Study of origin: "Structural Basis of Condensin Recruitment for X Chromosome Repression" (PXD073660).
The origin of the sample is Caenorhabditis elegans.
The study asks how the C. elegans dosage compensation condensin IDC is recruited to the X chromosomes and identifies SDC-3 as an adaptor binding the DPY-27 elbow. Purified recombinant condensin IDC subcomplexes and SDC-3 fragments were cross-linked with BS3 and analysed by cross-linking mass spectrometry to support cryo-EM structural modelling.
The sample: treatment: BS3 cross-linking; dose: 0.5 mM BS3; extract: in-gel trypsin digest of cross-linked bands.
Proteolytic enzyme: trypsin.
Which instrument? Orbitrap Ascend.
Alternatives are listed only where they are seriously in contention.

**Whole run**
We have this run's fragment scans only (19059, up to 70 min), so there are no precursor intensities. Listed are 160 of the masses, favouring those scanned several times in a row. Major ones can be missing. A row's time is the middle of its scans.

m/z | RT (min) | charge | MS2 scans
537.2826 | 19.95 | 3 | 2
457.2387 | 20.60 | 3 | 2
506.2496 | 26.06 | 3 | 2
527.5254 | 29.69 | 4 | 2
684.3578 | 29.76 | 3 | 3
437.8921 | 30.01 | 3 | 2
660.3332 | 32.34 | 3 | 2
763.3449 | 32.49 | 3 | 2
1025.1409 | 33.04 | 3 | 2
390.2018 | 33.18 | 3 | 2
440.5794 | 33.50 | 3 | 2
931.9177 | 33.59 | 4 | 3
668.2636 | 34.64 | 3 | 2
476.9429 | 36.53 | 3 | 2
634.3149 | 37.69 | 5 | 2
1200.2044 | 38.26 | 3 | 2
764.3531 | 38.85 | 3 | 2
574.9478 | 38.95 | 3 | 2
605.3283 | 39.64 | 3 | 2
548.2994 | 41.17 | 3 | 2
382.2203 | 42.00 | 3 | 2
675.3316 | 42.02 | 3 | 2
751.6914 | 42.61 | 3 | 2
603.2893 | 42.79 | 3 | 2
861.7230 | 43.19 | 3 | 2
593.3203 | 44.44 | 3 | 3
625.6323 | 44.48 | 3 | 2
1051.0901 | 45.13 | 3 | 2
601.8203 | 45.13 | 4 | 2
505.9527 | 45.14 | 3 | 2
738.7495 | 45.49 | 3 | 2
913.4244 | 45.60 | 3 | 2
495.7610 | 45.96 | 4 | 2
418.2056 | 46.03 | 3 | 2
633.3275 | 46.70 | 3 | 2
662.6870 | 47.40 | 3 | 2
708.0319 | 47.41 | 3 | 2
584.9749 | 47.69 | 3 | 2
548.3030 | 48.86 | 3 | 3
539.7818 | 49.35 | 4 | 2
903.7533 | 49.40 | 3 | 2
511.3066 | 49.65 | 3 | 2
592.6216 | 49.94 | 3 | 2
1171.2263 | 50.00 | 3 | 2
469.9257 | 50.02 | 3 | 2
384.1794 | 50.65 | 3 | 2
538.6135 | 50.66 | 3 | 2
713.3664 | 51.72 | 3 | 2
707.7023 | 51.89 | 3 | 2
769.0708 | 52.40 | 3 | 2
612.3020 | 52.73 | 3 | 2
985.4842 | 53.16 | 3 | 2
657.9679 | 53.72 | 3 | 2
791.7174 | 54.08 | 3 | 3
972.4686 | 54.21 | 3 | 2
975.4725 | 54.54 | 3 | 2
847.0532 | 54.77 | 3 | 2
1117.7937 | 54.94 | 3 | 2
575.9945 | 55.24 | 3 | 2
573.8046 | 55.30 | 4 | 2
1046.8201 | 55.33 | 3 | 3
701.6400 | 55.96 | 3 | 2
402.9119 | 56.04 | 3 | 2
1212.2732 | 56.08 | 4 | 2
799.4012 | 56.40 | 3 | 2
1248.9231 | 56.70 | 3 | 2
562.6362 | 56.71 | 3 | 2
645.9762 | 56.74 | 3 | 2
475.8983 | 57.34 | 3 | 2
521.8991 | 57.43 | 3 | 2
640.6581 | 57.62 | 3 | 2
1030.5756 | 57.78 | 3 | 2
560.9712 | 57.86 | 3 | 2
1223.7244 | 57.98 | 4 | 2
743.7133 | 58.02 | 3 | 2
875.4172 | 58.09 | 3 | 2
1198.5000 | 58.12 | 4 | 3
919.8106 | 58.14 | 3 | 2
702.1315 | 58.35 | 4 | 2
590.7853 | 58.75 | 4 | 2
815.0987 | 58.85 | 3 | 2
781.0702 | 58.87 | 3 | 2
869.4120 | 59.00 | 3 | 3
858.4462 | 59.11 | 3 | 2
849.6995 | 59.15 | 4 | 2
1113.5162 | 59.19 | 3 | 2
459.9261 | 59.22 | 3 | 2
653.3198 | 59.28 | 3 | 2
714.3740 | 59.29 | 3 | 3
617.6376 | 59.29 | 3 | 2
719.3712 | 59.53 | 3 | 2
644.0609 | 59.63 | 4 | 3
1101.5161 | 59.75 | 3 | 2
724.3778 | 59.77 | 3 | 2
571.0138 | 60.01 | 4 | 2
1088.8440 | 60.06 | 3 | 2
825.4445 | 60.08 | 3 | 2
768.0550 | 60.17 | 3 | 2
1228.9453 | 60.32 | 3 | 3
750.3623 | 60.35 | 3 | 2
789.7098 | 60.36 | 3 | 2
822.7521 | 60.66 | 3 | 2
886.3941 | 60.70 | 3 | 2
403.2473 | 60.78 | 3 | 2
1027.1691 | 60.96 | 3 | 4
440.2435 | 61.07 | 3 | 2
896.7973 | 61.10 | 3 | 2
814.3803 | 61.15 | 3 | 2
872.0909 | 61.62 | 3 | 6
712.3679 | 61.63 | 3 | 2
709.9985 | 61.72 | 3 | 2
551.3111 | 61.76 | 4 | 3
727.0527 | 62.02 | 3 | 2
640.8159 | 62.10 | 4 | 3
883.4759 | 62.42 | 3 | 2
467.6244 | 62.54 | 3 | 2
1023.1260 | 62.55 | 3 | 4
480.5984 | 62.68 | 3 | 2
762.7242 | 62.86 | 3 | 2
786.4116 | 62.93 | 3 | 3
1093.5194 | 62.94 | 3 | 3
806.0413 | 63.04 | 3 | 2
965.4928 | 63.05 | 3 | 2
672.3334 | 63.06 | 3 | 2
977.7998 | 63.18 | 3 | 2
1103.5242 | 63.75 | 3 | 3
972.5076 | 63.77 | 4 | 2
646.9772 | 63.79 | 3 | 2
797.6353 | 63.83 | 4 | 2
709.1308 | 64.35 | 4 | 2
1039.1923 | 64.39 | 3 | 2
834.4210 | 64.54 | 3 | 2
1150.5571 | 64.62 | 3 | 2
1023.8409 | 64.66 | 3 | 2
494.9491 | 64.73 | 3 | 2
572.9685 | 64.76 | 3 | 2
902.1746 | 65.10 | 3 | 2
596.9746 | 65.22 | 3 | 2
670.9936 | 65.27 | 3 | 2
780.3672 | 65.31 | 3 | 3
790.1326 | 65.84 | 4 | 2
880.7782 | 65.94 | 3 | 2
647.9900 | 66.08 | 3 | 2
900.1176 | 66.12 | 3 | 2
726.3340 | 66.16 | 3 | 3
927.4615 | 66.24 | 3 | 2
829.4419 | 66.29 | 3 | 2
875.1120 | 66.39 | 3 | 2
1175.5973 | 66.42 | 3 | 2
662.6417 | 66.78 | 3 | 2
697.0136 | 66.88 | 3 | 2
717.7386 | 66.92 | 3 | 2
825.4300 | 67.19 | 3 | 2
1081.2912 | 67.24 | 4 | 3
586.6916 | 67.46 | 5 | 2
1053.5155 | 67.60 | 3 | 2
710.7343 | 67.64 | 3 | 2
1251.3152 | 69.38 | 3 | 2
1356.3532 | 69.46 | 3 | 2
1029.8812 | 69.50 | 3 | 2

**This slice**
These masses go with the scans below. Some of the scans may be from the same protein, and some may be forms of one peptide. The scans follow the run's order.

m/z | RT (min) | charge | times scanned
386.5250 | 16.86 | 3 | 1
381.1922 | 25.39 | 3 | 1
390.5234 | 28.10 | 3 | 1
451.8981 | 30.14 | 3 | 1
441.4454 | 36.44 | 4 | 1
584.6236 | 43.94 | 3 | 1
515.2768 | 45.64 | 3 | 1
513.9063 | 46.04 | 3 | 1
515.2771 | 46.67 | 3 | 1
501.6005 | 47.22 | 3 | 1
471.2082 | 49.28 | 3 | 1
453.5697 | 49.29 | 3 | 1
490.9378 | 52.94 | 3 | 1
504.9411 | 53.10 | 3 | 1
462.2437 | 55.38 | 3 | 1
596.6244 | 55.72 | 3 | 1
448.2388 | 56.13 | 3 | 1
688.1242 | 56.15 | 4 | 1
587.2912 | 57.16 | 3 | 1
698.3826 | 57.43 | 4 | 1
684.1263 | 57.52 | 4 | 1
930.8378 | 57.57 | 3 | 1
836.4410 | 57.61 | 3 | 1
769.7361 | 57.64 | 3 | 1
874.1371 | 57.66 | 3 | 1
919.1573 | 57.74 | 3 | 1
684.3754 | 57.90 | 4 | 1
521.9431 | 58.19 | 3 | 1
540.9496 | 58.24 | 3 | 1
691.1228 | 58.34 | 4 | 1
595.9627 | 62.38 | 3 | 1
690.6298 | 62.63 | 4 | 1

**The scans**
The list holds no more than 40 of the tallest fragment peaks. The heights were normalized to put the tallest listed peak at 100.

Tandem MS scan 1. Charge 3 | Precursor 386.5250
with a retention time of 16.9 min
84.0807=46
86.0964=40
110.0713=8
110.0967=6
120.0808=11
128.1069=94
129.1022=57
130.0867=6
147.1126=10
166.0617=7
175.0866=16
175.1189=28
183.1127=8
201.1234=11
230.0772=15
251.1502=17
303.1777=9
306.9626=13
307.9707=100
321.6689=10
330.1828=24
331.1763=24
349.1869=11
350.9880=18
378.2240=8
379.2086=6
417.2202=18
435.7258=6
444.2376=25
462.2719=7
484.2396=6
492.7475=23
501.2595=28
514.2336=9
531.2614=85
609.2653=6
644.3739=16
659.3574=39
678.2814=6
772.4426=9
Sequence: IHQDDSLW(ox)K
Estimated probability: 40%
Other possibilities: none of these [60%]
Protein: Condensin complex subunit 1 (dpy-28, Q9U2M1), if the peptide is right
Peak assignments:
- 147.1126: y1
- 349.1869: y2
- 462.2719: y3
- 251.1502: b2
- 379.2086: b3
- 609.2653: b5
- 129.1022: y1-H2O
- 130.0867: y1-NH3
- 331.1763: y2-H2O
- 678.2814: b6-H2O
- 84.0807: imm(K-NH3)
- 86.0964: imm(L/I)
- 110.0713: imm(H)

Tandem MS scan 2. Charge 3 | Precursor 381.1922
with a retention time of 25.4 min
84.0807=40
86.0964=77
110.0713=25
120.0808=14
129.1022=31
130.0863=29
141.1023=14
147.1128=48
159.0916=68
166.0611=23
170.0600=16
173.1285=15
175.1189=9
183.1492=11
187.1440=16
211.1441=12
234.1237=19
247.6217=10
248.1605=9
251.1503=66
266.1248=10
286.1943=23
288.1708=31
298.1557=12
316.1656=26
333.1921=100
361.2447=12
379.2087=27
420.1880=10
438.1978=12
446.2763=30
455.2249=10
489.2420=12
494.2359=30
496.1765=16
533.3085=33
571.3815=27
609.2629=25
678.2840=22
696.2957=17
Sequence: IHQDDSLWK
Estimated probability: 99%
Protein: Condensin complex subunit 1 (dpy-28, Q9U2M1)
Peak assignments:
- 147.1128: y1
- 333.1921: y2
- 446.2763: y3
- 533.3085: y4
- 251.1503: b2
- 379.2087: b3
- 494.2359: b4
- 247.6217: b4++
- 609.2629: b5
- 696.2957: b6
- 129.1022: y1-H2O
- 130.0863: y1-NH3
- 316.1656: y2-NH3
- 678.2840: b6-H2O
- 266.1248: internal HQ
- 496.1765: internal HQDD
- 84.0807: imm(K-NH3)
- 86.0964: imm(L/I)
- 110.0713: imm(H)
- 159.0916: imm(W)

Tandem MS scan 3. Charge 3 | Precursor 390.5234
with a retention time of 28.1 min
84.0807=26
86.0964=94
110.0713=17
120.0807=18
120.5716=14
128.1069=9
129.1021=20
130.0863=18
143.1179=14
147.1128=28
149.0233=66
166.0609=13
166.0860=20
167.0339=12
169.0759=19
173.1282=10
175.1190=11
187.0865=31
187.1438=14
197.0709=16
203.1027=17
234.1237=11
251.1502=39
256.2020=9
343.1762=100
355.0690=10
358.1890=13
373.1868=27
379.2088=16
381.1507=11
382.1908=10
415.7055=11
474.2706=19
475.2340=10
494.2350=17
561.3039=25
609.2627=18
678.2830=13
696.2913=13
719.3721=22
Sequence: unidentified

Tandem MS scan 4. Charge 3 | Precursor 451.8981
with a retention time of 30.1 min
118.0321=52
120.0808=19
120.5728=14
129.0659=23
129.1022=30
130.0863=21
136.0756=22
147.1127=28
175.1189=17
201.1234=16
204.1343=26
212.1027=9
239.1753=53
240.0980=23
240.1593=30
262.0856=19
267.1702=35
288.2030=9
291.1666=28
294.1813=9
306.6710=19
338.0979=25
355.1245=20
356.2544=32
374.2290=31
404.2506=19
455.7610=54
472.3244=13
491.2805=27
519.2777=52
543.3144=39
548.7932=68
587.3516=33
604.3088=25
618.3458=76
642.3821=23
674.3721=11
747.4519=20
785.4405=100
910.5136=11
Sequence: EQDAYSRPLFK
Estimated probability: 99%
Protein: Condensin complex subunit 1 (dpy-28, Q9U2M1)
Peak assignments:
- 147.1127: y1
- 294.1813: y2
- 204.1343: y3++
- 747.4519: y6
- 374.2290: y6++
- 910.5136: y7
- 455.7610: y7++
- 491.2805: y8++
- 548.7932: y9++
- 129.1022: y1-H2O
- 130.0863: y1-NH3
- 604.3088: y10-NH3++
- 240.0980: b2-H2O
- 355.1245: b3-H2O
- 120.0808: imm(F)
- 136.0756: imm(Y)

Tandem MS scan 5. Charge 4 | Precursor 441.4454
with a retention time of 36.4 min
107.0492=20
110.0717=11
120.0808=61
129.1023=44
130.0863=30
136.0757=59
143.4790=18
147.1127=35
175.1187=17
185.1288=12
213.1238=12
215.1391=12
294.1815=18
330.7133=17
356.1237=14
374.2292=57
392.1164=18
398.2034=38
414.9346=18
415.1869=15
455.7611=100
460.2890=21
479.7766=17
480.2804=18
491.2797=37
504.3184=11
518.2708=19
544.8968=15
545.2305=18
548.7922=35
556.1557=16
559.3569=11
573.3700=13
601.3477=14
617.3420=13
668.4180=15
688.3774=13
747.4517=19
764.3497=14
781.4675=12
Against scan 4, this peptide measures about 409.08 Da heavier. Shared peaks include scan 4's y1, y2, y6, y6++, y7++, y8++ and y9++.
Sequence: LENEQDAYSRPLFK plus an iron(III) ion in place of three protons (+52.911 Da), site not determined
Estimated probability: 90%
Protein: Condensin complex subunit 1 (dpy-28, Q9U2M1)
Peak assignments:
- 147.1127: y1
- 294.1815: y2
- 504.3184: y4
- 330.7133: y5++
- 747.4517: y6
- 374.2292: y6++
- 455.7611: y7++
- 491.2797: y8++
- 548.7922: y9++
- 129.1023: y1-H2O
- 130.0863: y1-NH3
- 215.1391: a2
- 120.0808: imm(F)
- 136.0757: imm(Y)

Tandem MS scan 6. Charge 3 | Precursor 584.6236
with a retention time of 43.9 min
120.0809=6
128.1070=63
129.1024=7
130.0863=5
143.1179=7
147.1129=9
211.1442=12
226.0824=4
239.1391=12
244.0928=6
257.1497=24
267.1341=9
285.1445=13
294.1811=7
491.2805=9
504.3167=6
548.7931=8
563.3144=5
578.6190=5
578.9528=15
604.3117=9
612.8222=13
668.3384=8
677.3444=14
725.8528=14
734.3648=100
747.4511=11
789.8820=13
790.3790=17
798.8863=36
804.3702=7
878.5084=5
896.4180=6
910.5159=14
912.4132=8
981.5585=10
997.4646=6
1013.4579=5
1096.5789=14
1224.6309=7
Relative to scan 5, the neutral mass is about 10.90 Da lighter. Recurring here: scan 5's y1, y2, y4, y6, y8++ and y9++.
Sequence: (ac)-LENEQDAYSRPLFK
Estimated probability: 65%
Other possibilities: none of these [35%]
Protein: Condensin complex subunit 1 (dpy-28, Q9U2M1), if the peptide is right
Peak assignments:
- 147.1129: y1
- 294.1811: y2
- 504.3167: y4
- 747.4511: y6
- 910.5159: y7
- 981.5585: y8
- 491.2805: y8++
- 1096.5789: y9
- 548.7931: y9++
- 1224.6309: y10
- 612.8222: y10++
- 677.3444: y11++
- 734.3648: y12++
- 798.8863: y13++
- 285.1445: b2
- 129.1024: y1-H2O
- 130.0863: y1-NH3
- 604.3117: y10-NH3++
- 668.3384: y11-H2O++
- 725.8528: y12-NH3++
- 789.8820: y13-H2O++
- 790.3790: y13-NH3++
- 267.1341: b2-H2O
- 128.1070: a1
- 257.1497: a2
- 578.6190: prec-H2O+++
- 578.9528: prec-NH3+++
- 211.1442: internal PL
- 226.0824: internal EN-H2O
- 244.0928: internal EN
- 120.0809: imm(F)

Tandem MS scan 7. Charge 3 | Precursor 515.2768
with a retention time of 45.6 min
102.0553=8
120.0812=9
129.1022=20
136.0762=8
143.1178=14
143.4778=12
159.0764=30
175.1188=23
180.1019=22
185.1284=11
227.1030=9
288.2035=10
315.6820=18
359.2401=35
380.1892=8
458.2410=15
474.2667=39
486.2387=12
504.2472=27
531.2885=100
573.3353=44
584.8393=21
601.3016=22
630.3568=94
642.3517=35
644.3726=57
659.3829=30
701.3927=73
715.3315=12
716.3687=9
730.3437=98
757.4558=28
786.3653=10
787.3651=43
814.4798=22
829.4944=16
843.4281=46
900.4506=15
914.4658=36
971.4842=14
Sequence: KLM(ox)DPELAVD(cam)ALR
Estimated probability: 65%
Other possibilities: KLM(ox)DPE(cam)LAVDALR [10%]; none of these [25%]
Too few site-determining ions to place the modification firmly.
Protein: Condensin complex subunit 1 (dpy-28, Q9U2M1), if the peptide is right
Peak assignments for the leading candidate:
- 175.1188: y1
- 288.2035: y2
- 359.2401: y3
- 531.2885: y4
- 630.3568: y5
- 315.6820: y5++
- 701.3927: y6
- 814.4798: y7
- 504.2472: b4
- 601.3016: b5
- 730.3437: b6
- 843.4281: b7
- 914.4658: b8
- 486.2387: b4-H2O
- 185.1284: internal LA
- 227.1030: internal PE
- 102.0553: imm(E)

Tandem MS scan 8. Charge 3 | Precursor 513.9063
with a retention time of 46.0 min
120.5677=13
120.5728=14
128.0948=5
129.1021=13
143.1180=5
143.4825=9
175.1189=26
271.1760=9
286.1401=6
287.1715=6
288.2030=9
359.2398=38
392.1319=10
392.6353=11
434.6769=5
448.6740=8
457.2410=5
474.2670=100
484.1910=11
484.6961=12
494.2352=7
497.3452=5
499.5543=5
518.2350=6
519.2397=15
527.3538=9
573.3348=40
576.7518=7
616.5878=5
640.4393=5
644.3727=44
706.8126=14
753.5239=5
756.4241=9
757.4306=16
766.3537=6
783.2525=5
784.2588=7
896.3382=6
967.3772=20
Sequence: KLM(ox)DPELAVDALR, carrying an iron(III) ion in place of three protons (+52.911 Da) at an undetermined site
Estimated probability: 90%
Protein: Condensin complex subunit 1 (dpy-28, Q9U2M1)
Peak assignments:
- 175.1189: y1
- 288.2030: y2
- 359.2398: y3
- 474.2670: y4
- 573.3348: y5
- 287.1715: y5++
- 644.3727: y6
- 783.2525: b6
- 392.1319: b6++
- 896.3382: b7
- 448.6740: b7++
- 967.3772: b8
- 484.1910: b8++
- 271.1760: y2-NH3
- 457.2410: y4-NH3
- 286.1401: internal AVD
- 484.6961: b8++ isotope

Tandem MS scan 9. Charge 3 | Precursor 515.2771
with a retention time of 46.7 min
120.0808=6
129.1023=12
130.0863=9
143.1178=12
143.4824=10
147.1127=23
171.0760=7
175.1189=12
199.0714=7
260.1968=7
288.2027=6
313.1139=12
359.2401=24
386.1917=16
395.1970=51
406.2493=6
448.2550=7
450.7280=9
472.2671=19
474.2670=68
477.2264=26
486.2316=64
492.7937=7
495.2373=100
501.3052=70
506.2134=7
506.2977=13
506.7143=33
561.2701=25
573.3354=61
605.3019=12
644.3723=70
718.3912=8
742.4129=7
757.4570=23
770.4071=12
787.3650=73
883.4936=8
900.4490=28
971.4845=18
Compared with scan 8, this peptide measures about 4.11 Da heavier. The peaks in common include scan 8's y1, y2, y3, y4, y5 and y6. Moved by the same mass, divided by the ion's charge: that scan's b6 to 787.3650, b7 to 900.4490, b7++ to 450.7280, b8 to 971.4845.
Sequence: KLM(ox)D(cam)PELAVDALR
Estimated probability: 55%
Other possibilities: K(cam)LM(ox)DPELAVDALR [10%]; none of these [35%]
Too few site-determining ions to place the modification firmly.
Protein: Condensin complex subunit 1 (dpy-28, Q9U2M1), if the peptide is right
Peak assignments for the leading candidate:
- 175.1189: y1
- 288.2027: y2
- 359.2401: y3
- 474.2670: y4
- 573.3354: y5
- 644.3723: y6
- 757.4570: y7
- 561.2701: b4
- 787.3650: b6
- 900.4490: b7
- 450.7280: b7++
- 971.4845: b8

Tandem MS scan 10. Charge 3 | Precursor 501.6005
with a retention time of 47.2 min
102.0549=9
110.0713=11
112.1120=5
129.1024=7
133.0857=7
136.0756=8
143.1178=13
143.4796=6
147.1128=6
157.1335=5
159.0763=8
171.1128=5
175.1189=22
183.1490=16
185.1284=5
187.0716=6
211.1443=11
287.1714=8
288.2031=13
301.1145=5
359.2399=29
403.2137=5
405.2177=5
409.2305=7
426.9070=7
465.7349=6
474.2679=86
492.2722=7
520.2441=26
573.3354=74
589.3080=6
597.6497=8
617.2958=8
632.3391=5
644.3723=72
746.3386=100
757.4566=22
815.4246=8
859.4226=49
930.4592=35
Relative to scan 8, this peptide measures about 36.92 Da lighter. Recurring here: that scan's y1, y2, y3, y4, y5, y5++ and y6. Shifted by that mass, divided by the ion's charge: scan 8's b6 to 746.3386, b7 to 859.4226, b8 to 930.4592, b8++ to 465.7349.
Sequence: KLM(diox)DPELAVDALR
Estimated probability: 90%
Protein: Condensin complex subunit 1 (dpy-28, Q9U2M1)
Peak assignments:
- 175.1189: y1
- 288.2031: y2
- 359.2399: y3
- 474.2679: y4
- 573.3354: y5
- 287.1714: y5++
- 644.3723: y6
- 757.4566: y7
- 405.2177: b3
- 520.2441: b4
- 617.2958: b5
- 746.3386: b6
- 859.4226: b7
- 930.4592: b8
- 465.7349: b8++
- 143.1178: internal AV-CO
- 157.1335: internal LA-CO
- 159.0763: internal DA-CO
- 171.1128: internal AV
- 185.1284: internal LA
- 187.0716: internal DA
- 102.0549: imm(E)

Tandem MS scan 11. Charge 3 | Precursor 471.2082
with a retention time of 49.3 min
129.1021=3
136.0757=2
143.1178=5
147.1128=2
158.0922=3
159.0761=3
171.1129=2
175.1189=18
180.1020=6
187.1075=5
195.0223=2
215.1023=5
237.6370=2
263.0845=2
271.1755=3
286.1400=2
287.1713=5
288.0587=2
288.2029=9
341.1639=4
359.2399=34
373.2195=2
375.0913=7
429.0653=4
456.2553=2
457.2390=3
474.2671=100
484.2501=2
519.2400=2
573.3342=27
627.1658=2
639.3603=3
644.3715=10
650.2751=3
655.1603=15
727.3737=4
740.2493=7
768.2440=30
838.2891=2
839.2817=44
Compared with scan 8, this peptide measures about 128.09 Da lighter. Shared peaks include scan 8's y1, y2, y3, y4, y5, y5++ and y6. Moved by the same mass: that scan's b6 to 655.1603 (b5 here), b7 to 768.2440 (b6 here), b8 to 839.2817 (b7 here).
Sequence: LM(ox)DPELAVDALR with an iron(III) ion in place of three protons (+52.911 Da) (unlocalised)
Estimated probability: 85%
Other possibilities: none of these [15%]
Protein: Condensin complex subunit 1 (dpy-28, Q9U2M1)
Peak assignments:
- 175.1189: y1
- 288.2029: y2
- 359.2399: y3
- 474.2671: y4
- 237.6370: y4++
- 573.3342: y5
- 287.1713: y5++
- 644.3715: y6
- 655.1603: b5
- 768.2440: b6
- 839.2817: b7
- 158.0922: y1-NH3
- 271.1755: y2-NH3
- 456.2553: y4-H2O
- 457.2390: y4-NH3
- 627.1658: a5
- 740.2493: a6
- 143.1178: internal AV-CO
- 171.1129: internal AV
- 187.1075: internal VD-CO
- 215.1023: internal VD
- 286.1400: internal AVD

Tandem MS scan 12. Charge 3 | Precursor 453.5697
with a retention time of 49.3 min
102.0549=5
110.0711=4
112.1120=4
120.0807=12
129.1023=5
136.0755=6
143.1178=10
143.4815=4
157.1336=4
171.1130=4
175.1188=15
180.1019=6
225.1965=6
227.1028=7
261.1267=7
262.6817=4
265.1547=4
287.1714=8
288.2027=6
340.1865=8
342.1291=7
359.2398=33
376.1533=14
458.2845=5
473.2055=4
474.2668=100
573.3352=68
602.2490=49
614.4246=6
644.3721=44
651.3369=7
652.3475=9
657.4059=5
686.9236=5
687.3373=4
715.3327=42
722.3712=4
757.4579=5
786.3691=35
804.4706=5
Against scan 11, this peptide measures about 52.92 Da lighter. Recurring here: that scan's y1, y2, y3, y4, y5, y5++ and y6. Shifted by that mass: that scan's b5 to 602.2490, b6 to 715.3327, b7 to 786.3691.
Sequence: LM(ox)DPELAVDALR
Estimated probability: 99%
Protein: Condensin complex subunit 1 (dpy-28, Q9U2M1)
Peak assignments:
- 175.1188: y1
- 288.2027: y2
- 359.2398: y3
- 474.2668: y4
- 573.3352: y5
- 287.1714: y5++
- 644.3721: y6
- 757.4579: y7
- 261.1267: b2
- 376.1533: b3
- 473.2055: b4
- 602.2490: b5
- 715.3327: b6
- 786.3691: b7
- 651.3369: b6-CH4SO
- 722.3712: b7-CH4SO
- 687.3373: a6
- 143.1178: internal AV-CO
- 171.1130: internal AV
- 227.1028: internal PE
- 340.1865: internal PEL
- 342.1291: internal DPE
- 102.0549: imm(E)

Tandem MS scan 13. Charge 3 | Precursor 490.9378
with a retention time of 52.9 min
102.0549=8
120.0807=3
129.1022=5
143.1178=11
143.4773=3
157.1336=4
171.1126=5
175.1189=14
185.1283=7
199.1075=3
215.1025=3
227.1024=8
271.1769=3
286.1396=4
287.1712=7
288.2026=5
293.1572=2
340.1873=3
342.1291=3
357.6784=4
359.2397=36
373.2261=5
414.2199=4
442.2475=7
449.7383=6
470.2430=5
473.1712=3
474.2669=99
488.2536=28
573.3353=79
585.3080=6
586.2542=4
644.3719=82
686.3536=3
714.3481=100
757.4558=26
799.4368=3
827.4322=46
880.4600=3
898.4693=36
Against scan 10, this peptide measures about 31.99 Da lighter. Recurring here: that scan's y1, y2, y3, y4, y5, y5++, y6 and y7. Moved by the same mass: scan 10's b3 to 373.2261, b4 to 488.2536, b5 to 585.3080, b6 to 714.3481, b7 to 827.4322.
Sequence: KLMDPELAVDALR
Estimated probability: 99%
Protein: Condensin complex subunit 1 (dpy-28, Q9U2M1)
Peak assignments:
- 175.1189: y1
- 288.2026: y2
- 359.2397: y3
- 474.2669: y4
- 573.3353: y5
- 287.1712: y5++
- 644.3719: y6
- 757.4558: y7
- 373.2261: b3
- 488.2536: b4
- 585.3080: b5
- 293.1572: b5++
- 714.3481: b6
- 357.6784: b6++
- 827.4322: b7
- 414.2199: b7++
- 898.4693: b8
- 449.7383: b8++
- 271.1769: y2-NH3
- 470.2430: b4-H2O
- 880.4600: b8-H2O
- 686.3536: a6
- 799.4368: a7
- 143.1178: internal AV-CO
- 157.1336: internal LA-CO
- 171.1126: internal AV
- 185.1283: internal LA
- 199.1075: internal PE-CO
- 215.1025: internal VD
- 227.1024: internal PE
- 286.1396: internal AVD
- 340.1873: internal PEL
- 342.1291: internal DPE
- 473.1712: internal MDPE
- 102.0549: imm(E)

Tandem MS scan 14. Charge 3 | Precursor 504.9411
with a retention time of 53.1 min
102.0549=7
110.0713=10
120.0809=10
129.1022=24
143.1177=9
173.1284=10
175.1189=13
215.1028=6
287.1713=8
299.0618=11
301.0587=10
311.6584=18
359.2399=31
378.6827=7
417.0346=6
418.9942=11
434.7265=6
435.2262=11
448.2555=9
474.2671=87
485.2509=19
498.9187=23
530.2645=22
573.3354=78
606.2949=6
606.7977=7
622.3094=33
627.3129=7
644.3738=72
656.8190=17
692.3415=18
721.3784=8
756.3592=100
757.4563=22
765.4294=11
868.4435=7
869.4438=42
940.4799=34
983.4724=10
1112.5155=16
Sequence: unidentified

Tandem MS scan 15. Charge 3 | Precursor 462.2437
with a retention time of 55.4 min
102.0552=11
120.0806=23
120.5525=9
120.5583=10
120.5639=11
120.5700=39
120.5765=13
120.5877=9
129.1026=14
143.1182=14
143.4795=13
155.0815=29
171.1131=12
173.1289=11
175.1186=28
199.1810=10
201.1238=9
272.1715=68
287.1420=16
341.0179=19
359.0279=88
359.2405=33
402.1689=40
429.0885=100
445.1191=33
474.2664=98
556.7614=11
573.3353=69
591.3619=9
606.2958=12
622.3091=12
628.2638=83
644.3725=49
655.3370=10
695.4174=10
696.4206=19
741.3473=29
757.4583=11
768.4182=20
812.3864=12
Against scan 12, this peptide measures about 26.02 Da heavier. Shared peaks include scan 12's y1, y3, y4, y5, y6 and y7. Moved by the same mass: scan 12's b2 to 287.1420, b3 to 402.1689, b5 to 628.2638, b6 to 741.3473, b7 to 812.3864.
Sequence: (+26)-LM(ox)DPELAVDALR
Estimated probability: 90%
Protein: Condensin complex subunit 1 (dpy-28, Q9U2M1)
Peak assignments:
- 175.1186: y1
- 359.2405: y3
- 474.2664: y4
- 573.3353: y5
- 644.3725: y6
- 757.4583: y7
- 287.1420: b2
- 402.1689: b3
- 628.2638: b5
- 741.3473: b6
- 812.3864: b7
- 143.1182: internal AV-CO
- 171.1131: internal AV
- 102.0552: imm(E)

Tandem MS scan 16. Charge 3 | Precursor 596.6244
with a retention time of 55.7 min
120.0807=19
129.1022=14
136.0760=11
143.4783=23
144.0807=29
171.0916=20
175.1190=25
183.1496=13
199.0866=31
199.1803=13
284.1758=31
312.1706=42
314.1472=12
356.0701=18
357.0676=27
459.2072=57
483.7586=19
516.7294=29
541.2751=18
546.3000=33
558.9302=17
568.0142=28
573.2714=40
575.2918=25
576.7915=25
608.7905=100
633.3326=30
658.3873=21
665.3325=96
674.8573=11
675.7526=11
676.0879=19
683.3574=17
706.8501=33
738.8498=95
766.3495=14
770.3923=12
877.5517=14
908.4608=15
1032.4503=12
Sequence: (fo)-LWMIALDM(ox)SHGINSR
Estimated probability: 85%
Other possibilities: none of these [15%]
Protein: Condensin complex subunit 1 (dpy-28, Q9U2M1)
Peak assignments:
- 175.1190: y1
- 546.3000: y5
- 683.3574: y6
- 770.3923: y7
- 1032.4503: y9
- 516.7294: y9++
- 573.2714: y10++
- 608.7905: y11++
- 665.3325: y12++
- 459.2072: b3
- 541.2751: y10-CH4SO++
- 576.7915: y11-CH4SO++
- 633.3326: y12-CH4SO++
- 575.2918: prec-CH4SO+++

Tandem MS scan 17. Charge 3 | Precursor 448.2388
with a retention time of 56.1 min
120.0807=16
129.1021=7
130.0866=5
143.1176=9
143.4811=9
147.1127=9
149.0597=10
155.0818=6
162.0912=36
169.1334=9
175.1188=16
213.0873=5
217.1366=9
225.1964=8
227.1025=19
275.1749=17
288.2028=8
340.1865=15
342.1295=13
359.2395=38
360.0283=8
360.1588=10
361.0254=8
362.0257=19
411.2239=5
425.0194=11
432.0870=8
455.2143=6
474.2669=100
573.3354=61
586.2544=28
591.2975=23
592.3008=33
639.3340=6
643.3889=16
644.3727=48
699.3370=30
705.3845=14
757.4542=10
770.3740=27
Relative to scan 12, the neutral mass is about 15.99 Da lighter. Recurring here: that scan's y1, y2, y3, y4, y5, y6 and y7. Moved by the same mass: that scan's b3 to 360.1588, b5 to 586.2544, b6 to 699.3370, b7 to 770.3740.
Sequence: LMDPELAVDALR
Estimated probability: 99%
Protein: Condensin complex subunit 1 (dpy-28, Q9U2M1)
Peak assignments:
- 175.1188: y1
- 288.2028: y2
- 359.2395: y3
- 474.2669: y4
- 573.3354: y5
- 644.3727: y6
- 757.4542: y7
- 360.1588: b3
- 586.2544: b5
- 699.3370: b6
- 770.3740: b7
- 217.1366: a2
- 213.0873: internal DP
- 227.1025: internal PE
- 340.1865: internal PEL
- 342.1295: internal DPE
- 411.2239: internal PELA
- 455.2143: internal DPEL

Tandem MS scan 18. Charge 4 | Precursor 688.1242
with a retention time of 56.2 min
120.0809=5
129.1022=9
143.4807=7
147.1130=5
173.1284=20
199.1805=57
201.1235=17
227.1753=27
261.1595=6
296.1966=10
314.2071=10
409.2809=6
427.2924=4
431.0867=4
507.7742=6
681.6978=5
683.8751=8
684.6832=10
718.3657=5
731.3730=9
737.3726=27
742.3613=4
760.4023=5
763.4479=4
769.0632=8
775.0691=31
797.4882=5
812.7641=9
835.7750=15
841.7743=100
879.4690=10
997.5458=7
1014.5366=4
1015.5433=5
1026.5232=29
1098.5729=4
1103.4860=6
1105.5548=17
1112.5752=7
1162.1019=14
Sequence: IISILGTPTKLENEQDAYSRP(ox)LFK
Estimated probability: 70%
Other possibilities: none of these [30%]
Protein: Condensin complex subunit 1 (dpy-28, Q9U2M1), if the peptide is right
Peak assignments:
- 147.1130: y1
- 763.4479: y6
- 997.5458: y8
- 1112.5752: y9
- 742.3613: y12++
- 1026.5232: y17++
- 684.6832: y17+++
- 718.3657: y18+++
- 1105.5548: y19++
- 737.3726: y19+++
- 1162.1019: y20++
- 775.0691: y20+++
- 812.7641: y21+++
- 841.7743: y22+++
- 879.4690: y23+++
- 227.1753: b2
- 314.2071: b3
- 427.2924: b4
- 129.1022: y1-H2O
- 296.1966: b3-H2O
- 409.2809: b4-H2O
- 199.1805: a2
- 173.1284: internal IS-CO
- 201.1235: internal IS
- 261.1595: internal LF
- 120.0809: imm(F)

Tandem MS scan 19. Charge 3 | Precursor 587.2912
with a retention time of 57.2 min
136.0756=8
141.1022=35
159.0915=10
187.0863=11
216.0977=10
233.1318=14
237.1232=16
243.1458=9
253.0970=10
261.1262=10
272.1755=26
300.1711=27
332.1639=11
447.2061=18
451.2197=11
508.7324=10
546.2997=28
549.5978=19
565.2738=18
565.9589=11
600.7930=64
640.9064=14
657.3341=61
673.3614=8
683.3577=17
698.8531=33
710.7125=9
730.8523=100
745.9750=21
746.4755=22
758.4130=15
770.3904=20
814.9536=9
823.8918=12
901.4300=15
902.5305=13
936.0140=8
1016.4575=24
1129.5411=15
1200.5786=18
Against scan 16, the neutral mass is about 28.00 Da lighter. The peaks in common include that scan's y5, y6 and y7.
Sequence: LWM(ox)IALDMSHGINSR
Estimated probability: 99%
Protein: Condensin complex subunit 1 (dpy-28, Q9U2M1)
Peak assignments:
- 546.2997: y5
- 683.3577: y6
- 770.3904: y7
- 901.4300: y8
- 451.2197: y8++
- 1016.4575: y9
- 508.7324: y9++
- 1129.5411: y10
- 565.2738: y10++
- 1200.5786: y11
- 600.7930: y11++
- 657.3341: y12++
- 730.8523: y13++
- 823.8918: y14++
- 549.5978: y14+++
- 300.1711: b2
- 447.2061: b3
- 698.8531: y13-CH4SO++
- 272.1755: a2
- 565.9589: prec-CH4SO+++
- 233.1318: internal M(ox)I-CO
- 261.1262: internal M(ox)I
- 332.1639: internal M(ox)IA
- 159.0915: imm(W)

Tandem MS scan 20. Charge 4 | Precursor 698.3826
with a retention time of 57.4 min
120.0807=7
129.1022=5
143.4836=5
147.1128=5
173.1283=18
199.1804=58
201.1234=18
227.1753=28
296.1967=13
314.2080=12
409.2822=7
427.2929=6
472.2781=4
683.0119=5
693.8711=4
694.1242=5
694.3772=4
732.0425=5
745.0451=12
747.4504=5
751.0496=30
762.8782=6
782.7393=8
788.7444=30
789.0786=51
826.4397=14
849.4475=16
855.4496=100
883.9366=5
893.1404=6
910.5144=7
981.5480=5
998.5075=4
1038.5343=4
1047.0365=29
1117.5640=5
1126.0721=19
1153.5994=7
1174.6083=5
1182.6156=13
Relative to scan 4, this peptide measures about 1436.83 Da heavier. Recurring here: scan 4's y1, y6 and y7.
Sequence: IISILGTPTKLENEQD(cam)AYSRPLFK
Estimated probability: 85%
Other possibilities: IISILGTPTKLENE(cam)QDAYSRPLFK [5%]
Too few site-determining ions to place the modification firmly.
Protein: Condensin complex subunit 1 (dpy-28, Q9U2M1)
Peak assignments for the leading candidate:
- 147.1128: y1
- 747.4504: y6
- 910.5144: y7
- 981.5480: y8
- 1153.5994: y9
- 762.8782: y12++
- 883.9366: y14++
- 998.5075: y16++
- 1047.0365: y17++
- 732.0425: y18+++
- 1126.0721: y19++
- 751.0496: y19+++
- 1182.6156: y20++
- 788.7444: y20+++
- 826.4397: y21+++
- 855.4496: y22+++
- 893.1404: y23+++
- 227.1753: b2
- 314.2080: b3
- 427.2929: b4
- 129.1022: y1-H2O
- 1117.5640: y19-NH3++
- 296.1967: b3-H2O
- 409.2822: b4-H2O
- 199.1804: a2
- 694.1242: prec-NH3++++
- 173.1283: internal IS-CO
- 201.1234: internal IS
- 472.2781: internal TKLE
- 120.0807: imm(F)
- 694.3772: prec-NH3++++ isotope
- 789.0786: y20+++ isotope

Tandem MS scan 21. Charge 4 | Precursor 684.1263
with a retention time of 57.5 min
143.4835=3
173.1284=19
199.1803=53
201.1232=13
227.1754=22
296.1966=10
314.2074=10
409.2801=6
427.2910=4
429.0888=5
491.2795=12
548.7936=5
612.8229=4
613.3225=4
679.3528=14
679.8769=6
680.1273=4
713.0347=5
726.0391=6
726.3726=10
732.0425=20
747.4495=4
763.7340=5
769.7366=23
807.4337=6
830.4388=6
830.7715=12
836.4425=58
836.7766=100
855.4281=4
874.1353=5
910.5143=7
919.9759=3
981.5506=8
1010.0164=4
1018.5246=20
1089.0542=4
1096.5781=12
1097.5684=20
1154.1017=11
Compared with scan 20, this peptide measures about 57.03 Da lighter. Shared peaks include scan 20's b2, b3, b4, y6, y7 and y8. Moved by the same mass, divided by the ion's charge: scan 20's y9 to 1096.5781, y14++ to 855.4281, y17++ to 1018.5246, y18+++ to 713.0347, y19++ to 1097.5684.
Sequence: IISILGTPTKLENEQDAYSRPLFK
Estimated probability: 99%
Protein: Condensin complex subunit 1 (dpy-28, Q9U2M1)
Peak assignments:
- 747.4495: y6
- 910.5143: y7
- 981.5506: y8
- 491.2795: y8++
- 1096.5781: y9
- 548.7936: y9++
- 612.8229: y10++
- 855.4281: y14++
- 613.3225: y15+++
- 1018.5246: y17++
- 679.3528: y17+++
- 713.0347: y18+++
- 1097.5684: y19++
- 732.0425: y19+++
- 1154.1017: y20++
- 769.7366: y20+++
- 807.4337: y21+++
- 836.4425: y22+++
- 874.1353: y23+++
- 227.1754: b2
- 314.2074: b3
- 427.2910: b4
- 1010.0164: y17-NH3++
- 1089.0542: y19-NH3++
- 296.1966: b3-H2O
- 409.2801: b4-H2O
- 199.1803: a2
- 173.1284: internal IS-CO
- 201.1232: internal IS
- 836.7766: y22+++ isotope

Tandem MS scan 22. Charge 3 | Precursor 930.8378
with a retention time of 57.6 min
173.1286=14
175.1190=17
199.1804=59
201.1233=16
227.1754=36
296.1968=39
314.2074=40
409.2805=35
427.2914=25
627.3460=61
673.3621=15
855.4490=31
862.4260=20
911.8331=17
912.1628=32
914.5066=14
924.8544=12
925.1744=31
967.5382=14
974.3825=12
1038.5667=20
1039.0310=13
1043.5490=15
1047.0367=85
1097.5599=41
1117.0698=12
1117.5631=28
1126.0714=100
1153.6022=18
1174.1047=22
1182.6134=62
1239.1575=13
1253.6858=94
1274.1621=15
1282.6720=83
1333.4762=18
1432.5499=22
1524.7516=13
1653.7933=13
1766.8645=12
The same neutral mass and time as scan 20, whose b2, b3, b4, y9, y17++, y19++, y20++ and y22+++ recur. So it is probably the same peptide, although on its own this scan gives no match.
Sequence: no reliable match

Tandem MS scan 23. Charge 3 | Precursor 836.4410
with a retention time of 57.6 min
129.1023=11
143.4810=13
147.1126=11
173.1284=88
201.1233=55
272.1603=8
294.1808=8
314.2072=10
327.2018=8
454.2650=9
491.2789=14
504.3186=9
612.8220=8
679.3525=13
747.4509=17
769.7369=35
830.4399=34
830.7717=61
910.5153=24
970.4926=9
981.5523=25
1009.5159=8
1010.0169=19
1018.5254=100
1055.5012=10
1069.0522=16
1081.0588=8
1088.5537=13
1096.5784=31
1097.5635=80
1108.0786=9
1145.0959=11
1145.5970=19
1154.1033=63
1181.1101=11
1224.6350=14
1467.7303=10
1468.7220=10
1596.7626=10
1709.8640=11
Against scan 21, this peptide measures about 226.17 Da lighter. Recurring here: that scan's y8, y8++, y9, y10++, y17++, y19++, y20++ and y20+++.
Sequence: SILGTPTKLENEQDAYSRPLFK
Estimated probability: 99%
Protein: Condensin complex subunit 1 (dpy-28, Q9U2M1)
Peak assignments:
- 147.1126: y1
- 294.1808: y2
- 504.3186: y4
- 747.4509: y6
- 910.5153: y7
- 981.5523: y8
- 491.2789: y8++
- 1096.5784: y9
- 1224.6350: y10
- 612.8220: y10++
- 1467.7303: y12
- 1596.7626: y13
- 1709.8640: y14
- 1018.5254: y17++
- 1069.0522: y18++
- 1097.5635: y19++
- 1154.1033: y20++
- 769.7369: y20+++
- 201.1233: b2
- 314.2072: b3
- 1181.1101: b21++
- 129.1023: y1-H2O
- 1009.5159: y17-H2O++
- 1010.0169: y17-NH3++
- 1088.5537: y19-H2O++
- 1145.0959: y20-H2O++
- 1145.5970: y20-NH3++
- 454.2650: b5-H2O
- 173.1284: a2
- 830.4399: prec-H2O+++
- 830.7717: prec-NH3+++
- 272.1603: internal LGT
- 327.2018: internal PTK
- 1468.7220: y12 isotope

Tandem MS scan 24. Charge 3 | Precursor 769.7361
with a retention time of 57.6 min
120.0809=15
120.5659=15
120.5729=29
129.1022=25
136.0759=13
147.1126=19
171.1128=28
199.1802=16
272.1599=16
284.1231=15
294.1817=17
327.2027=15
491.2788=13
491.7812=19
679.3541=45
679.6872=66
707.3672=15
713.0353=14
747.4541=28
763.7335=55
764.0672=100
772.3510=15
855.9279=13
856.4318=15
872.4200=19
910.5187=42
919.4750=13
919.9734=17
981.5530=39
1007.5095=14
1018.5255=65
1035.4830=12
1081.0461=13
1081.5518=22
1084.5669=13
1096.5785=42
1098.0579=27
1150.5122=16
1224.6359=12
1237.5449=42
Relative to scan 23, this peptide measures about 200.11 Da lighter. Recurring here: scan 23's y2, y6, y7, y8, y8++, y9, y10 and y17++. Moved by the same mass, divided by the ion's charge: that scan's b21++ to 1081.0461 (b19++ here).
Sequence: LGTPTKLENEQDAYSRPLFK
Estimated probability: 99%
Protein: Condensin complex subunit 1 (dpy-28, Q9U2M1)
Peak assignments:
- 147.1126: y1
- 294.1817: y2
- 747.4541: y6
- 910.5187: y7
- 981.5530: y8
- 491.2788: y8++
- 1096.5785: y9
- 1224.6359: y10
- 919.4750: y15++
- 1018.5255: y17++
- 679.3541: y17+++
- 713.0353: y18+++
- 171.1128: b2
- 272.1599: b3
- 1007.5095: b18++
- 1081.0461: b19++
- 129.1022: y1-H2O
- 763.7335: prec-H2O+++
- 764.0672: prec-NH3+++
- 327.2027: internal PTK
- 120.0809: imm(F)
- 136.0759: imm(Y)
- 679.6872: y17+++ isotope
- 919.9734: y15++ isotope
- 1081.5518: b19++ isotope

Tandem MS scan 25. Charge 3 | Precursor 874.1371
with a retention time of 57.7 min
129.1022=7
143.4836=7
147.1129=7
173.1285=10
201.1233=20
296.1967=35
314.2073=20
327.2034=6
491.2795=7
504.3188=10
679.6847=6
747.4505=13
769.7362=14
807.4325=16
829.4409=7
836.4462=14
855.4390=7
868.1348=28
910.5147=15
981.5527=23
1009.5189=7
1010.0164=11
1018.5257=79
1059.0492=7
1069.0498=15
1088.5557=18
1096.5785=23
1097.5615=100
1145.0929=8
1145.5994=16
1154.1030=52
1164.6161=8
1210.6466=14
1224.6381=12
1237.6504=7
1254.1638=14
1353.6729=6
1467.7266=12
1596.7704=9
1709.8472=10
Compared with scan 21, the neutral mass is about 113.09 Da lighter. The peaks in common include scan 21's y8++, y9, y17++, y19++, y20++, y20+++, y21+++ and y22+++. Moved by the same mass: that scan's b3 to 201.1233 (b2 here), b4 to 314.2073 (b3 here).
Sequence: ISILGTPTKLENEQDAYSRPLFK
Estimated probability: 99%
Protein: Condensin complex subunit 1 (dpy-28, Q9U2M1)
Peak assignments:
- 147.1129: y1
- 504.3188: y4
- 747.4505: y6
- 910.5147: y7
- 981.5527: y8
- 491.2795: y8++
- 1096.5785: y9
- 1224.6381: y10
- 1353.6729: y11
- 1467.7266: y12
- 1596.7704: y13
- 1709.8472: y14
- 1018.5257: y17++
- 1069.0498: y18++
- 1097.5615: y19++
- 1154.1030: y20++
- 769.7362: y20+++
- 1210.6466: y21++
- 807.4325: y21+++
- 1254.1638: y22++
- 836.4462: y22+++
- 201.1233: b2
- 314.2073: b3
- 1059.0492: b19++
- 1237.6504: b22++
- 129.1022: y1-H2O
- 1009.5189: y17-H2O++
- 1010.0164: y17-NH3++
- 1088.5557: y19-H2O++
- 1145.0929: y20-H2O++
- 1145.5994: y20-NH3++
- 296.1967: b3-H2O
- 173.1285: a2
- 868.1348: prec-H2O+++
- 327.2034: internal PTK

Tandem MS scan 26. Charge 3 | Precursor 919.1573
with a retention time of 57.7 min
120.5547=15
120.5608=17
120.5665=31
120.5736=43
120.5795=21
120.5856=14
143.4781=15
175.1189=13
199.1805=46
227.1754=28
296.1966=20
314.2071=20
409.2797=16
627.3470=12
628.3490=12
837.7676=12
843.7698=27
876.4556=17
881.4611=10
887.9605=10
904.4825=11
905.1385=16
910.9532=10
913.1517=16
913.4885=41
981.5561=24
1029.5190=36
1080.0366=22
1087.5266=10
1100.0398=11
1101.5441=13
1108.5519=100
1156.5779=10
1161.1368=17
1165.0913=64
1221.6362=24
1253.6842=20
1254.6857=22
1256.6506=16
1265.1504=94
Sequence: IISILGTPTKLENEQDAYSRPLFK + a sodium ion in place of a proton (+21.982 Da) (site open)
Estimated probability: 40%
Other possibilities: none of these [60%]
Protein: Condensin complex subunit 1 (dpy-28, Q9U2M1), if the peptide is right
Peak assignments:
- 981.5561: y8
- 1029.5190: y17++
- 1080.0366: y18++
- 1108.5519: y19++
- 1165.0913: y20++
- 1221.6362: y21++
- 1265.1504: y22++
- 843.7698: y22+++
- 881.4611: y23+++
- 227.1754: b2
- 314.2071: b3
- 887.9605: b16++
- 1100.0398: y19-NH3++
- 1156.5779: y20-NH3++
- 296.1966: b3-H2O
- 409.2797: b4-H2O
- 199.1805: a2
- 913.1517: prec-H2O+++
- 913.4885: prec-NH3+++

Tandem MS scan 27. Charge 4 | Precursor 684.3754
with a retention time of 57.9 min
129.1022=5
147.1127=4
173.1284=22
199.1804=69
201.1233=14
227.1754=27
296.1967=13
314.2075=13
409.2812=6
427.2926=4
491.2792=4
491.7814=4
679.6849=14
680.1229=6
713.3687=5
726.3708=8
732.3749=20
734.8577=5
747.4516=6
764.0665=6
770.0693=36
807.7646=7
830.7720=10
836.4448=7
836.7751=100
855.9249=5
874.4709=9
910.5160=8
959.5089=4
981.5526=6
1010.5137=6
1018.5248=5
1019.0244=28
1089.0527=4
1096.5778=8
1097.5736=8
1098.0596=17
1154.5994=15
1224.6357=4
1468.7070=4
Relative to scan 21, this peptide measures about 1.00 Da heavier. The peaks in common include scan 21's b2, b3, b4, y6, y7, y8, y8++ and y9. Shifted by that mass, divided by the ion's charge: that scan's y14++ to 855.9249, y17++ to 1019.0244, y17+++ to 679.6849, y18+++ to 713.3687, y19++ to 1098.0596.
Sequence: IISILGTPTKLEN(deam)EQDAYSRPLFK
Estimated probability: 90%
Other possibilities: IISILGTPTKLENEQ(deam)DAYSRPLFK [5%]
Too few site-determining ions to place the modification firmly.
Protein: Condensin complex subunit 1 (dpy-28, Q9U2M1)
Peak assignments for the leading candidate:
- 147.1127: y1
- 747.4516: y6
- 910.5160: y7
- 981.5526: y8
- 491.2792: y8++
- 1096.5778: y9
- 1224.6357: y10
- 1468.7070: y12
- 734.8577: y12++
- 855.9249: y14++
- 1019.0244: y17++
- 679.6849: y17+++
- 713.3687: y18+++
- 1098.0596: y19++
- 732.3749: y19+++
- 1154.5994: y20++
- 770.0693: y20+++
- 807.7646: y21+++
- 836.7751: y22+++
- 874.4709: y23+++
- 227.1754: b2
- 314.2075: b3
- 427.2926: b4
- 129.1022: y1-H2O
- 1010.5137: y17-NH3++
- 1089.0527: y19-H2O++
- 296.1967: b3-H2O
- 409.2812: b4-H2O
- 199.1804: a2
- 680.1229: prec-NH3++++
- 173.1284: internal IS-CO
- 201.1233: internal IS
- 491.7814: y8++ isotope
- 1097.5736: y9 isotope

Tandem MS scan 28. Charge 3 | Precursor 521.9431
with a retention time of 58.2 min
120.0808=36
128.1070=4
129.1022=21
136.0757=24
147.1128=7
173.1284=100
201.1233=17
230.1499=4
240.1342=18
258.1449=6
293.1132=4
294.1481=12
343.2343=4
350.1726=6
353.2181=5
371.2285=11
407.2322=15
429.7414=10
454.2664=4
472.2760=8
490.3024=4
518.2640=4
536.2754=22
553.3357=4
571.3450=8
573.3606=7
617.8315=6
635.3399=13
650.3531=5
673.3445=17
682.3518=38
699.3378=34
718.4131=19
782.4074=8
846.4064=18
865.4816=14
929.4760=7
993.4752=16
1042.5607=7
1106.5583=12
Sequence: SIEKLFFYEIM(ox)K
Estimated probability: 99%
Protein: Condensin complex subunit 1 (dpy-28, Q9U2M1)
Peak assignments:
- 147.1128: y1
- 294.1481: y2
- 407.2322: y3
- 536.2754: y4
- 699.3378: y5
- 350.1726: y5++
- 846.4064: y6
- 993.4752: y7
- 1106.5583: y8
- 617.8315: y9++
- 682.3518: y10++
- 201.1233: b2
- 571.3450: b5
- 718.4131: b6
- 865.4816: b7
- 129.1022: y1-H2O
- 230.1499: y2-CH4SO
- 343.2343: y3-CH4SO
- 472.2760: y4-CH4SO
- 518.2640: y4-H2O
- 635.3399: y5-CH4SO
- 929.4760: y7-CH4SO
- 1042.5607: y8-CH4SO
- 650.3531: y10-CH4SO++
- 673.3445: y10-H2O++
- 553.3357: b5-H2O
- 173.1284: a2
- 782.4074: prec++
- 240.1342: internal EK-H2O
- 258.1449: internal EK
- 293.1132: internal YE
- 353.2181: internal IEK-H2O
- 371.2285: internal IEK
- 120.0808: imm(F)
- 136.0757: imm(Y)

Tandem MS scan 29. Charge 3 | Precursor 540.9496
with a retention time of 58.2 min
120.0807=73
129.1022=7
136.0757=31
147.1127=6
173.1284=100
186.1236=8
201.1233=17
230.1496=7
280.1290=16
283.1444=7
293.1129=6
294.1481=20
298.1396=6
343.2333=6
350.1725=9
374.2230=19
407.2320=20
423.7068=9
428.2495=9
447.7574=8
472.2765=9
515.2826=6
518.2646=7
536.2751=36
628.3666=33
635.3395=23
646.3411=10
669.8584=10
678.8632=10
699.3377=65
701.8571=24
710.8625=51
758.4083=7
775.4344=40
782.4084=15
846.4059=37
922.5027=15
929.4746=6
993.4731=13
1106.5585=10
Relative to scan 28, this peptide measures about 57.02 Da heavier. The peaks in common include scan 28's y2, y3, y4, y5, y5++, y6, y7 and y8. Shifted by that mass, divided by the ion's charge: that scan's b5 to 628.3666, b6 to 775.4344, b7 to 922.5027, y9++ to 646.3411, y10++ to 710.8625.
Sequence: SIEK(cam)LFFYEIM(ox)K
Estimated probability: 85%
Other possibilities: none of these [15%]
Protein: Condensin complex subunit 1 (dpy-28, Q9U2M1)
Peak assignments:
- 147.1127: y1
- 294.1481: y2
- 407.2320: y3
- 536.2751: y4
- 699.3377: y5
- 350.1725: y5++
- 846.4059: y6
- 423.7068: y6++
- 993.4731: y7
- 1106.5585: y8
- 646.3411: y9++
- 710.8625: y10++
- 201.1233: b2
- 515.2826: b4
- 628.3666: b5
- 775.4344: b6
- 922.5027: b7
- 129.1022: y1-H2O
- 230.1496: y2-CH4SO
- 343.2333: y3-CH4SO
- 472.2765: y4-CH4SO
- 518.2646: y4-H2O
- 635.3395: y5-CH4SO
- 782.4084: y6-CH4SO
- 929.4746: y7-CH4SO
- 678.8632: y10-CH4SO++
- 701.8571: y10-H2O++
- 758.4083: b6-NH3
- 173.1284: a2
- 293.1129: internal YE
- 428.2495: internal IEK(cam)
- 120.0807: imm(F)
- 136.0757: imm(Y)

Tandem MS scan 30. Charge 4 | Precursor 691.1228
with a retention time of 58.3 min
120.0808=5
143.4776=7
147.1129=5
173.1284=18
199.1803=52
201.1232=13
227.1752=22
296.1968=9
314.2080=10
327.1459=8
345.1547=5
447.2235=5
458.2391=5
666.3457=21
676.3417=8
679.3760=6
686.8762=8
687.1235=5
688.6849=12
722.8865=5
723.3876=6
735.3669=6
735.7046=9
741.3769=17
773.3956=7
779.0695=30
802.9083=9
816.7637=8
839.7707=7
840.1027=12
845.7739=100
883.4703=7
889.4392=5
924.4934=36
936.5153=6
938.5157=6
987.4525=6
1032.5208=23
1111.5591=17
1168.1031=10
Sequence: IISILGTPTKLENEQDAYS(fo)RPLFK
Estimated probability: 30%
Other possibilities: none of these [70%]
Protein: Condensin complex subunit 1 (dpy-28, Q9U2M1), if the peptide is right
Peak assignments:
- 147.1129: y1
- 938.5157: y7
- 1032.5208: y17++
- 688.6849: y17+++
- 1111.5591: y19++
- 741.3769: y19+++
- 1168.1031: y20++
- 779.0695: y20+++
- 816.7637: y21+++
- 845.7739: y22+++
- 883.4703: y23+++
- 227.1752: b2
- 314.2080: b3
- 296.1968: b3-H2O
- 199.1803: a2
- 173.1284: internal IS-CO
- 201.1232: internal IS
- 120.0808: imm(F)

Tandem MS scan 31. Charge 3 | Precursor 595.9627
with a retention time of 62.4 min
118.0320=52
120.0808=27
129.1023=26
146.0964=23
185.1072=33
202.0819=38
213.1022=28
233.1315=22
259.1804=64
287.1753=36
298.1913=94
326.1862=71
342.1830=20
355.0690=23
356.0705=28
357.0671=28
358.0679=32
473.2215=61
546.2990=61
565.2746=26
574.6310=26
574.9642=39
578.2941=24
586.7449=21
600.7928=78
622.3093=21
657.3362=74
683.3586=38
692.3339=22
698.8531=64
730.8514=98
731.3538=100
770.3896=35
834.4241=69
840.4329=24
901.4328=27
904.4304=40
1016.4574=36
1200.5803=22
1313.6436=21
Relative to scan 19, the neutral mass is about 26.01 Da heavier. The peaks in common include that scan's y6, y7, y8, y9, y10++, y11, y11++ and y13++. Shifted by that mass: scan 19's b2 to 326.1862, b3 to 473.2215.
Sequence: (+26)-LWM(ox)IALDMSHGINSR
Estimated probability: 80%
Other possibilities: none of these [20%]
Protein: Condensin complex subunit 1 (dpy-28, Q9U2M1), if the peptide is right
Peak assignments:
- 546.2990: y5
- 683.3586: y6
- 342.1830: y6++
- 770.3896: y7
- 901.4328: y8
- 1016.4574: y9
- 565.2746: y10++
- 1200.5803: y11
- 600.7928: y11++
- 730.8514: y13++
- 326.1862: b2
- 473.2215: b3
- 657.3362: b5
- 698.8531: y13-CH4SO++
- 298.1913: a2
- 574.6310: prec-CH4SO+++
- 202.0819: internal NS
- 574.9642: prec-CH4SO+++ isotope
- 731.3538: y13++ isotope

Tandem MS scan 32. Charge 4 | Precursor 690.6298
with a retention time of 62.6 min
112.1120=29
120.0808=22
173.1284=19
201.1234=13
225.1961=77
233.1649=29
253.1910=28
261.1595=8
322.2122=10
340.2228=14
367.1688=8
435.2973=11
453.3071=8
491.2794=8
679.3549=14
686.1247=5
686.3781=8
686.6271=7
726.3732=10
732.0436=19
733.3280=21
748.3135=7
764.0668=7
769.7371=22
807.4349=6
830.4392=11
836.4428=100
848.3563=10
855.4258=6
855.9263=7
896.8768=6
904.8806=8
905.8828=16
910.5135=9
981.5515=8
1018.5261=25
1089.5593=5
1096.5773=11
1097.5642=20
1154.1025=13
Sequence: (+26)-IISILGTPTKLENEQDAYSRPLFK
Estimated probability: 35%
Other possibilities: none of these [65%]
Protein: Condensin complex subunit 1 (dpy-28, Q9U2M1), if the peptide is right
Peak assignments:
- 910.5135: y7
- 981.5515: y8
- 491.2794: y8++
- 1096.5773: y9
- 855.4258: y14++
- 1018.5261: y17++
- 679.3549: y17+++
- 1097.5642: y19++
- 732.0436: y19+++
- 1154.1025: y20++
- 769.7371: y20+++
- 807.4349: y21+++
- 836.4428: y22+++
- 253.1910: b2
- 340.2228: b3
- 453.3071: b4
- 322.2122: b3-H2O
- 435.2973: b4-H2O
- 112.1120: a1
- 225.1961: a2
- 686.1247: prec-H2O++++
- 686.3781: prec-NH3++++
- 173.1284: internal IS-CO
- 201.1234: internal IS
- 233.1649: internal LF-CO
- 261.1595: internal LF
- 120.0808: imm(F)
- 686.6271: prec-NH3++++ isotope
- 855.9263: y14++ isotope

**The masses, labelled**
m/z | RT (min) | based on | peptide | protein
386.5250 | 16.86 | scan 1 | IHQDDSLW(ox)K (only a guess) | dpy-28, if the peptide is right
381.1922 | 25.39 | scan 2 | IHQDDSLWK | dpy-28
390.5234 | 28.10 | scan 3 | unknown | -
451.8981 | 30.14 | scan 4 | EQDAYSRPLFK | dpy-28
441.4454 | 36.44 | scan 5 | LENEQDAYSRPLFK + an iron(III) ion in place of three protons (+52.911 Da) (site open) | dpy-28
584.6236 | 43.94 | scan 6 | (ac)-LENEQDAYSRPLFK (uncertain) | dpy-28, if the peptide is right
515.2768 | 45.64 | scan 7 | KLM(ox)DPELAVD(cam)ALR (uncertain) | dpy-28, if the peptide is right
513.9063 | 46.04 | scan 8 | KLM(ox)DPELAVDALR + an iron(III) ion in place of three protons (+52.911 Da) (site open) | dpy-28
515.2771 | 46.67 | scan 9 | KLM(ox)D(cam)PELAVDALR (uncertain) | dpy-28, if the peptide is right
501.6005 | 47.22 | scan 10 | KLM(diox)DPELAVDALR | dpy-28
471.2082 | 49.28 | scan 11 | LM(ox)DPELAVDALR + an iron(III) ion in place of three protons (+52.911 Da) (site open) | dpy-28
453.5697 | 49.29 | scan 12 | LM(ox)DPELAVDALR | dpy-28
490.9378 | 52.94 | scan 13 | KLMDPELAVDALR | dpy-28
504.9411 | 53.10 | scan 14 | unknown | -
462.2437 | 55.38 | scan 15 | (+26)-LM(ox)DPELAVDALR | dpy-28
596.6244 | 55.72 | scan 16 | (fo)-LWMIALDM(ox)SHGINSR | dpy-28
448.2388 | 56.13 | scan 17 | LMDPELAVDALR | dpy-28
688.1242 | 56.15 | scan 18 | IISILGTPTKLENEQDAYSRP(ox)LFK (uncertain) | dpy-28, if the peptide is right
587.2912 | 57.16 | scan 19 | LWM(ox)IALDMSHGINSR | dpy-28
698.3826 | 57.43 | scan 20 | IISILGTPTKLENEQD(cam)AYSRPLFK (site uncertain) | dpy-28
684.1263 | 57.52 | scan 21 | IISILGTPTKLENEQDAYSRPLFK | dpy-28
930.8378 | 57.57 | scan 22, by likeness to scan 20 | IISILGTPTKLENEQD(cam)AYSRPLFK (site uncertain) | dpy-28
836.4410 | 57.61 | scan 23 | SILGTPTKLENEQDAYSRPLFK | dpy-28
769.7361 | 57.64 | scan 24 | LGTPTKLENEQDAYSRPLFK | dpy-28
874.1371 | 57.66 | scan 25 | ISILGTPTKLENEQDAYSRPLFK | dpy-28
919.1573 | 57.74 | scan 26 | IISILGTPTKLENEQDAYSRPLFK and a sodium ion in place of a proton (+21.982 Da), position not fixed by the fragments (only a guess) | dpy-28, if the peptide is right
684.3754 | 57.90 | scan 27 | IISILGTPTKLEN(deam)EQDAYSRPLFK (site uncertain) | dpy-28
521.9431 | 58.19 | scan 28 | SIEKLFFYEIM(ox)K | dpy-28
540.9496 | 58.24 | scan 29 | SIEK(cam)LFFYEIM(ox)K | dpy-28
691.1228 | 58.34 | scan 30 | IISILGTPTKLENEQDAYS(fo)RPLFK (only a guess) | dpy-28, if the peptide is right
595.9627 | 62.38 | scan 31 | (+26)-LWM(ox)IALDMSHGINSR (uncertain) | dpy-28, if the peptide is right
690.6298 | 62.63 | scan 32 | (+26)-IISILGTPTKLENEQDAYSRPLFK (only a guess) | dpy-28, if the peptide is right

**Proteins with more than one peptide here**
- Scans 2, 4, 5, 8, 10, 11, 12, 13, 15, 16, 17, 19, 20, 21, 23, 24, 25, 27, 28 and 29: 11 peptides of Condensin complex subunit 1 (dpy-28, Q9U2M1). These scans cover residues 837-851 and 882-939 of its 1499 residues. Scans 1, 6, 7, 9, 18, 26, 30, 31 and 32 may belong here too.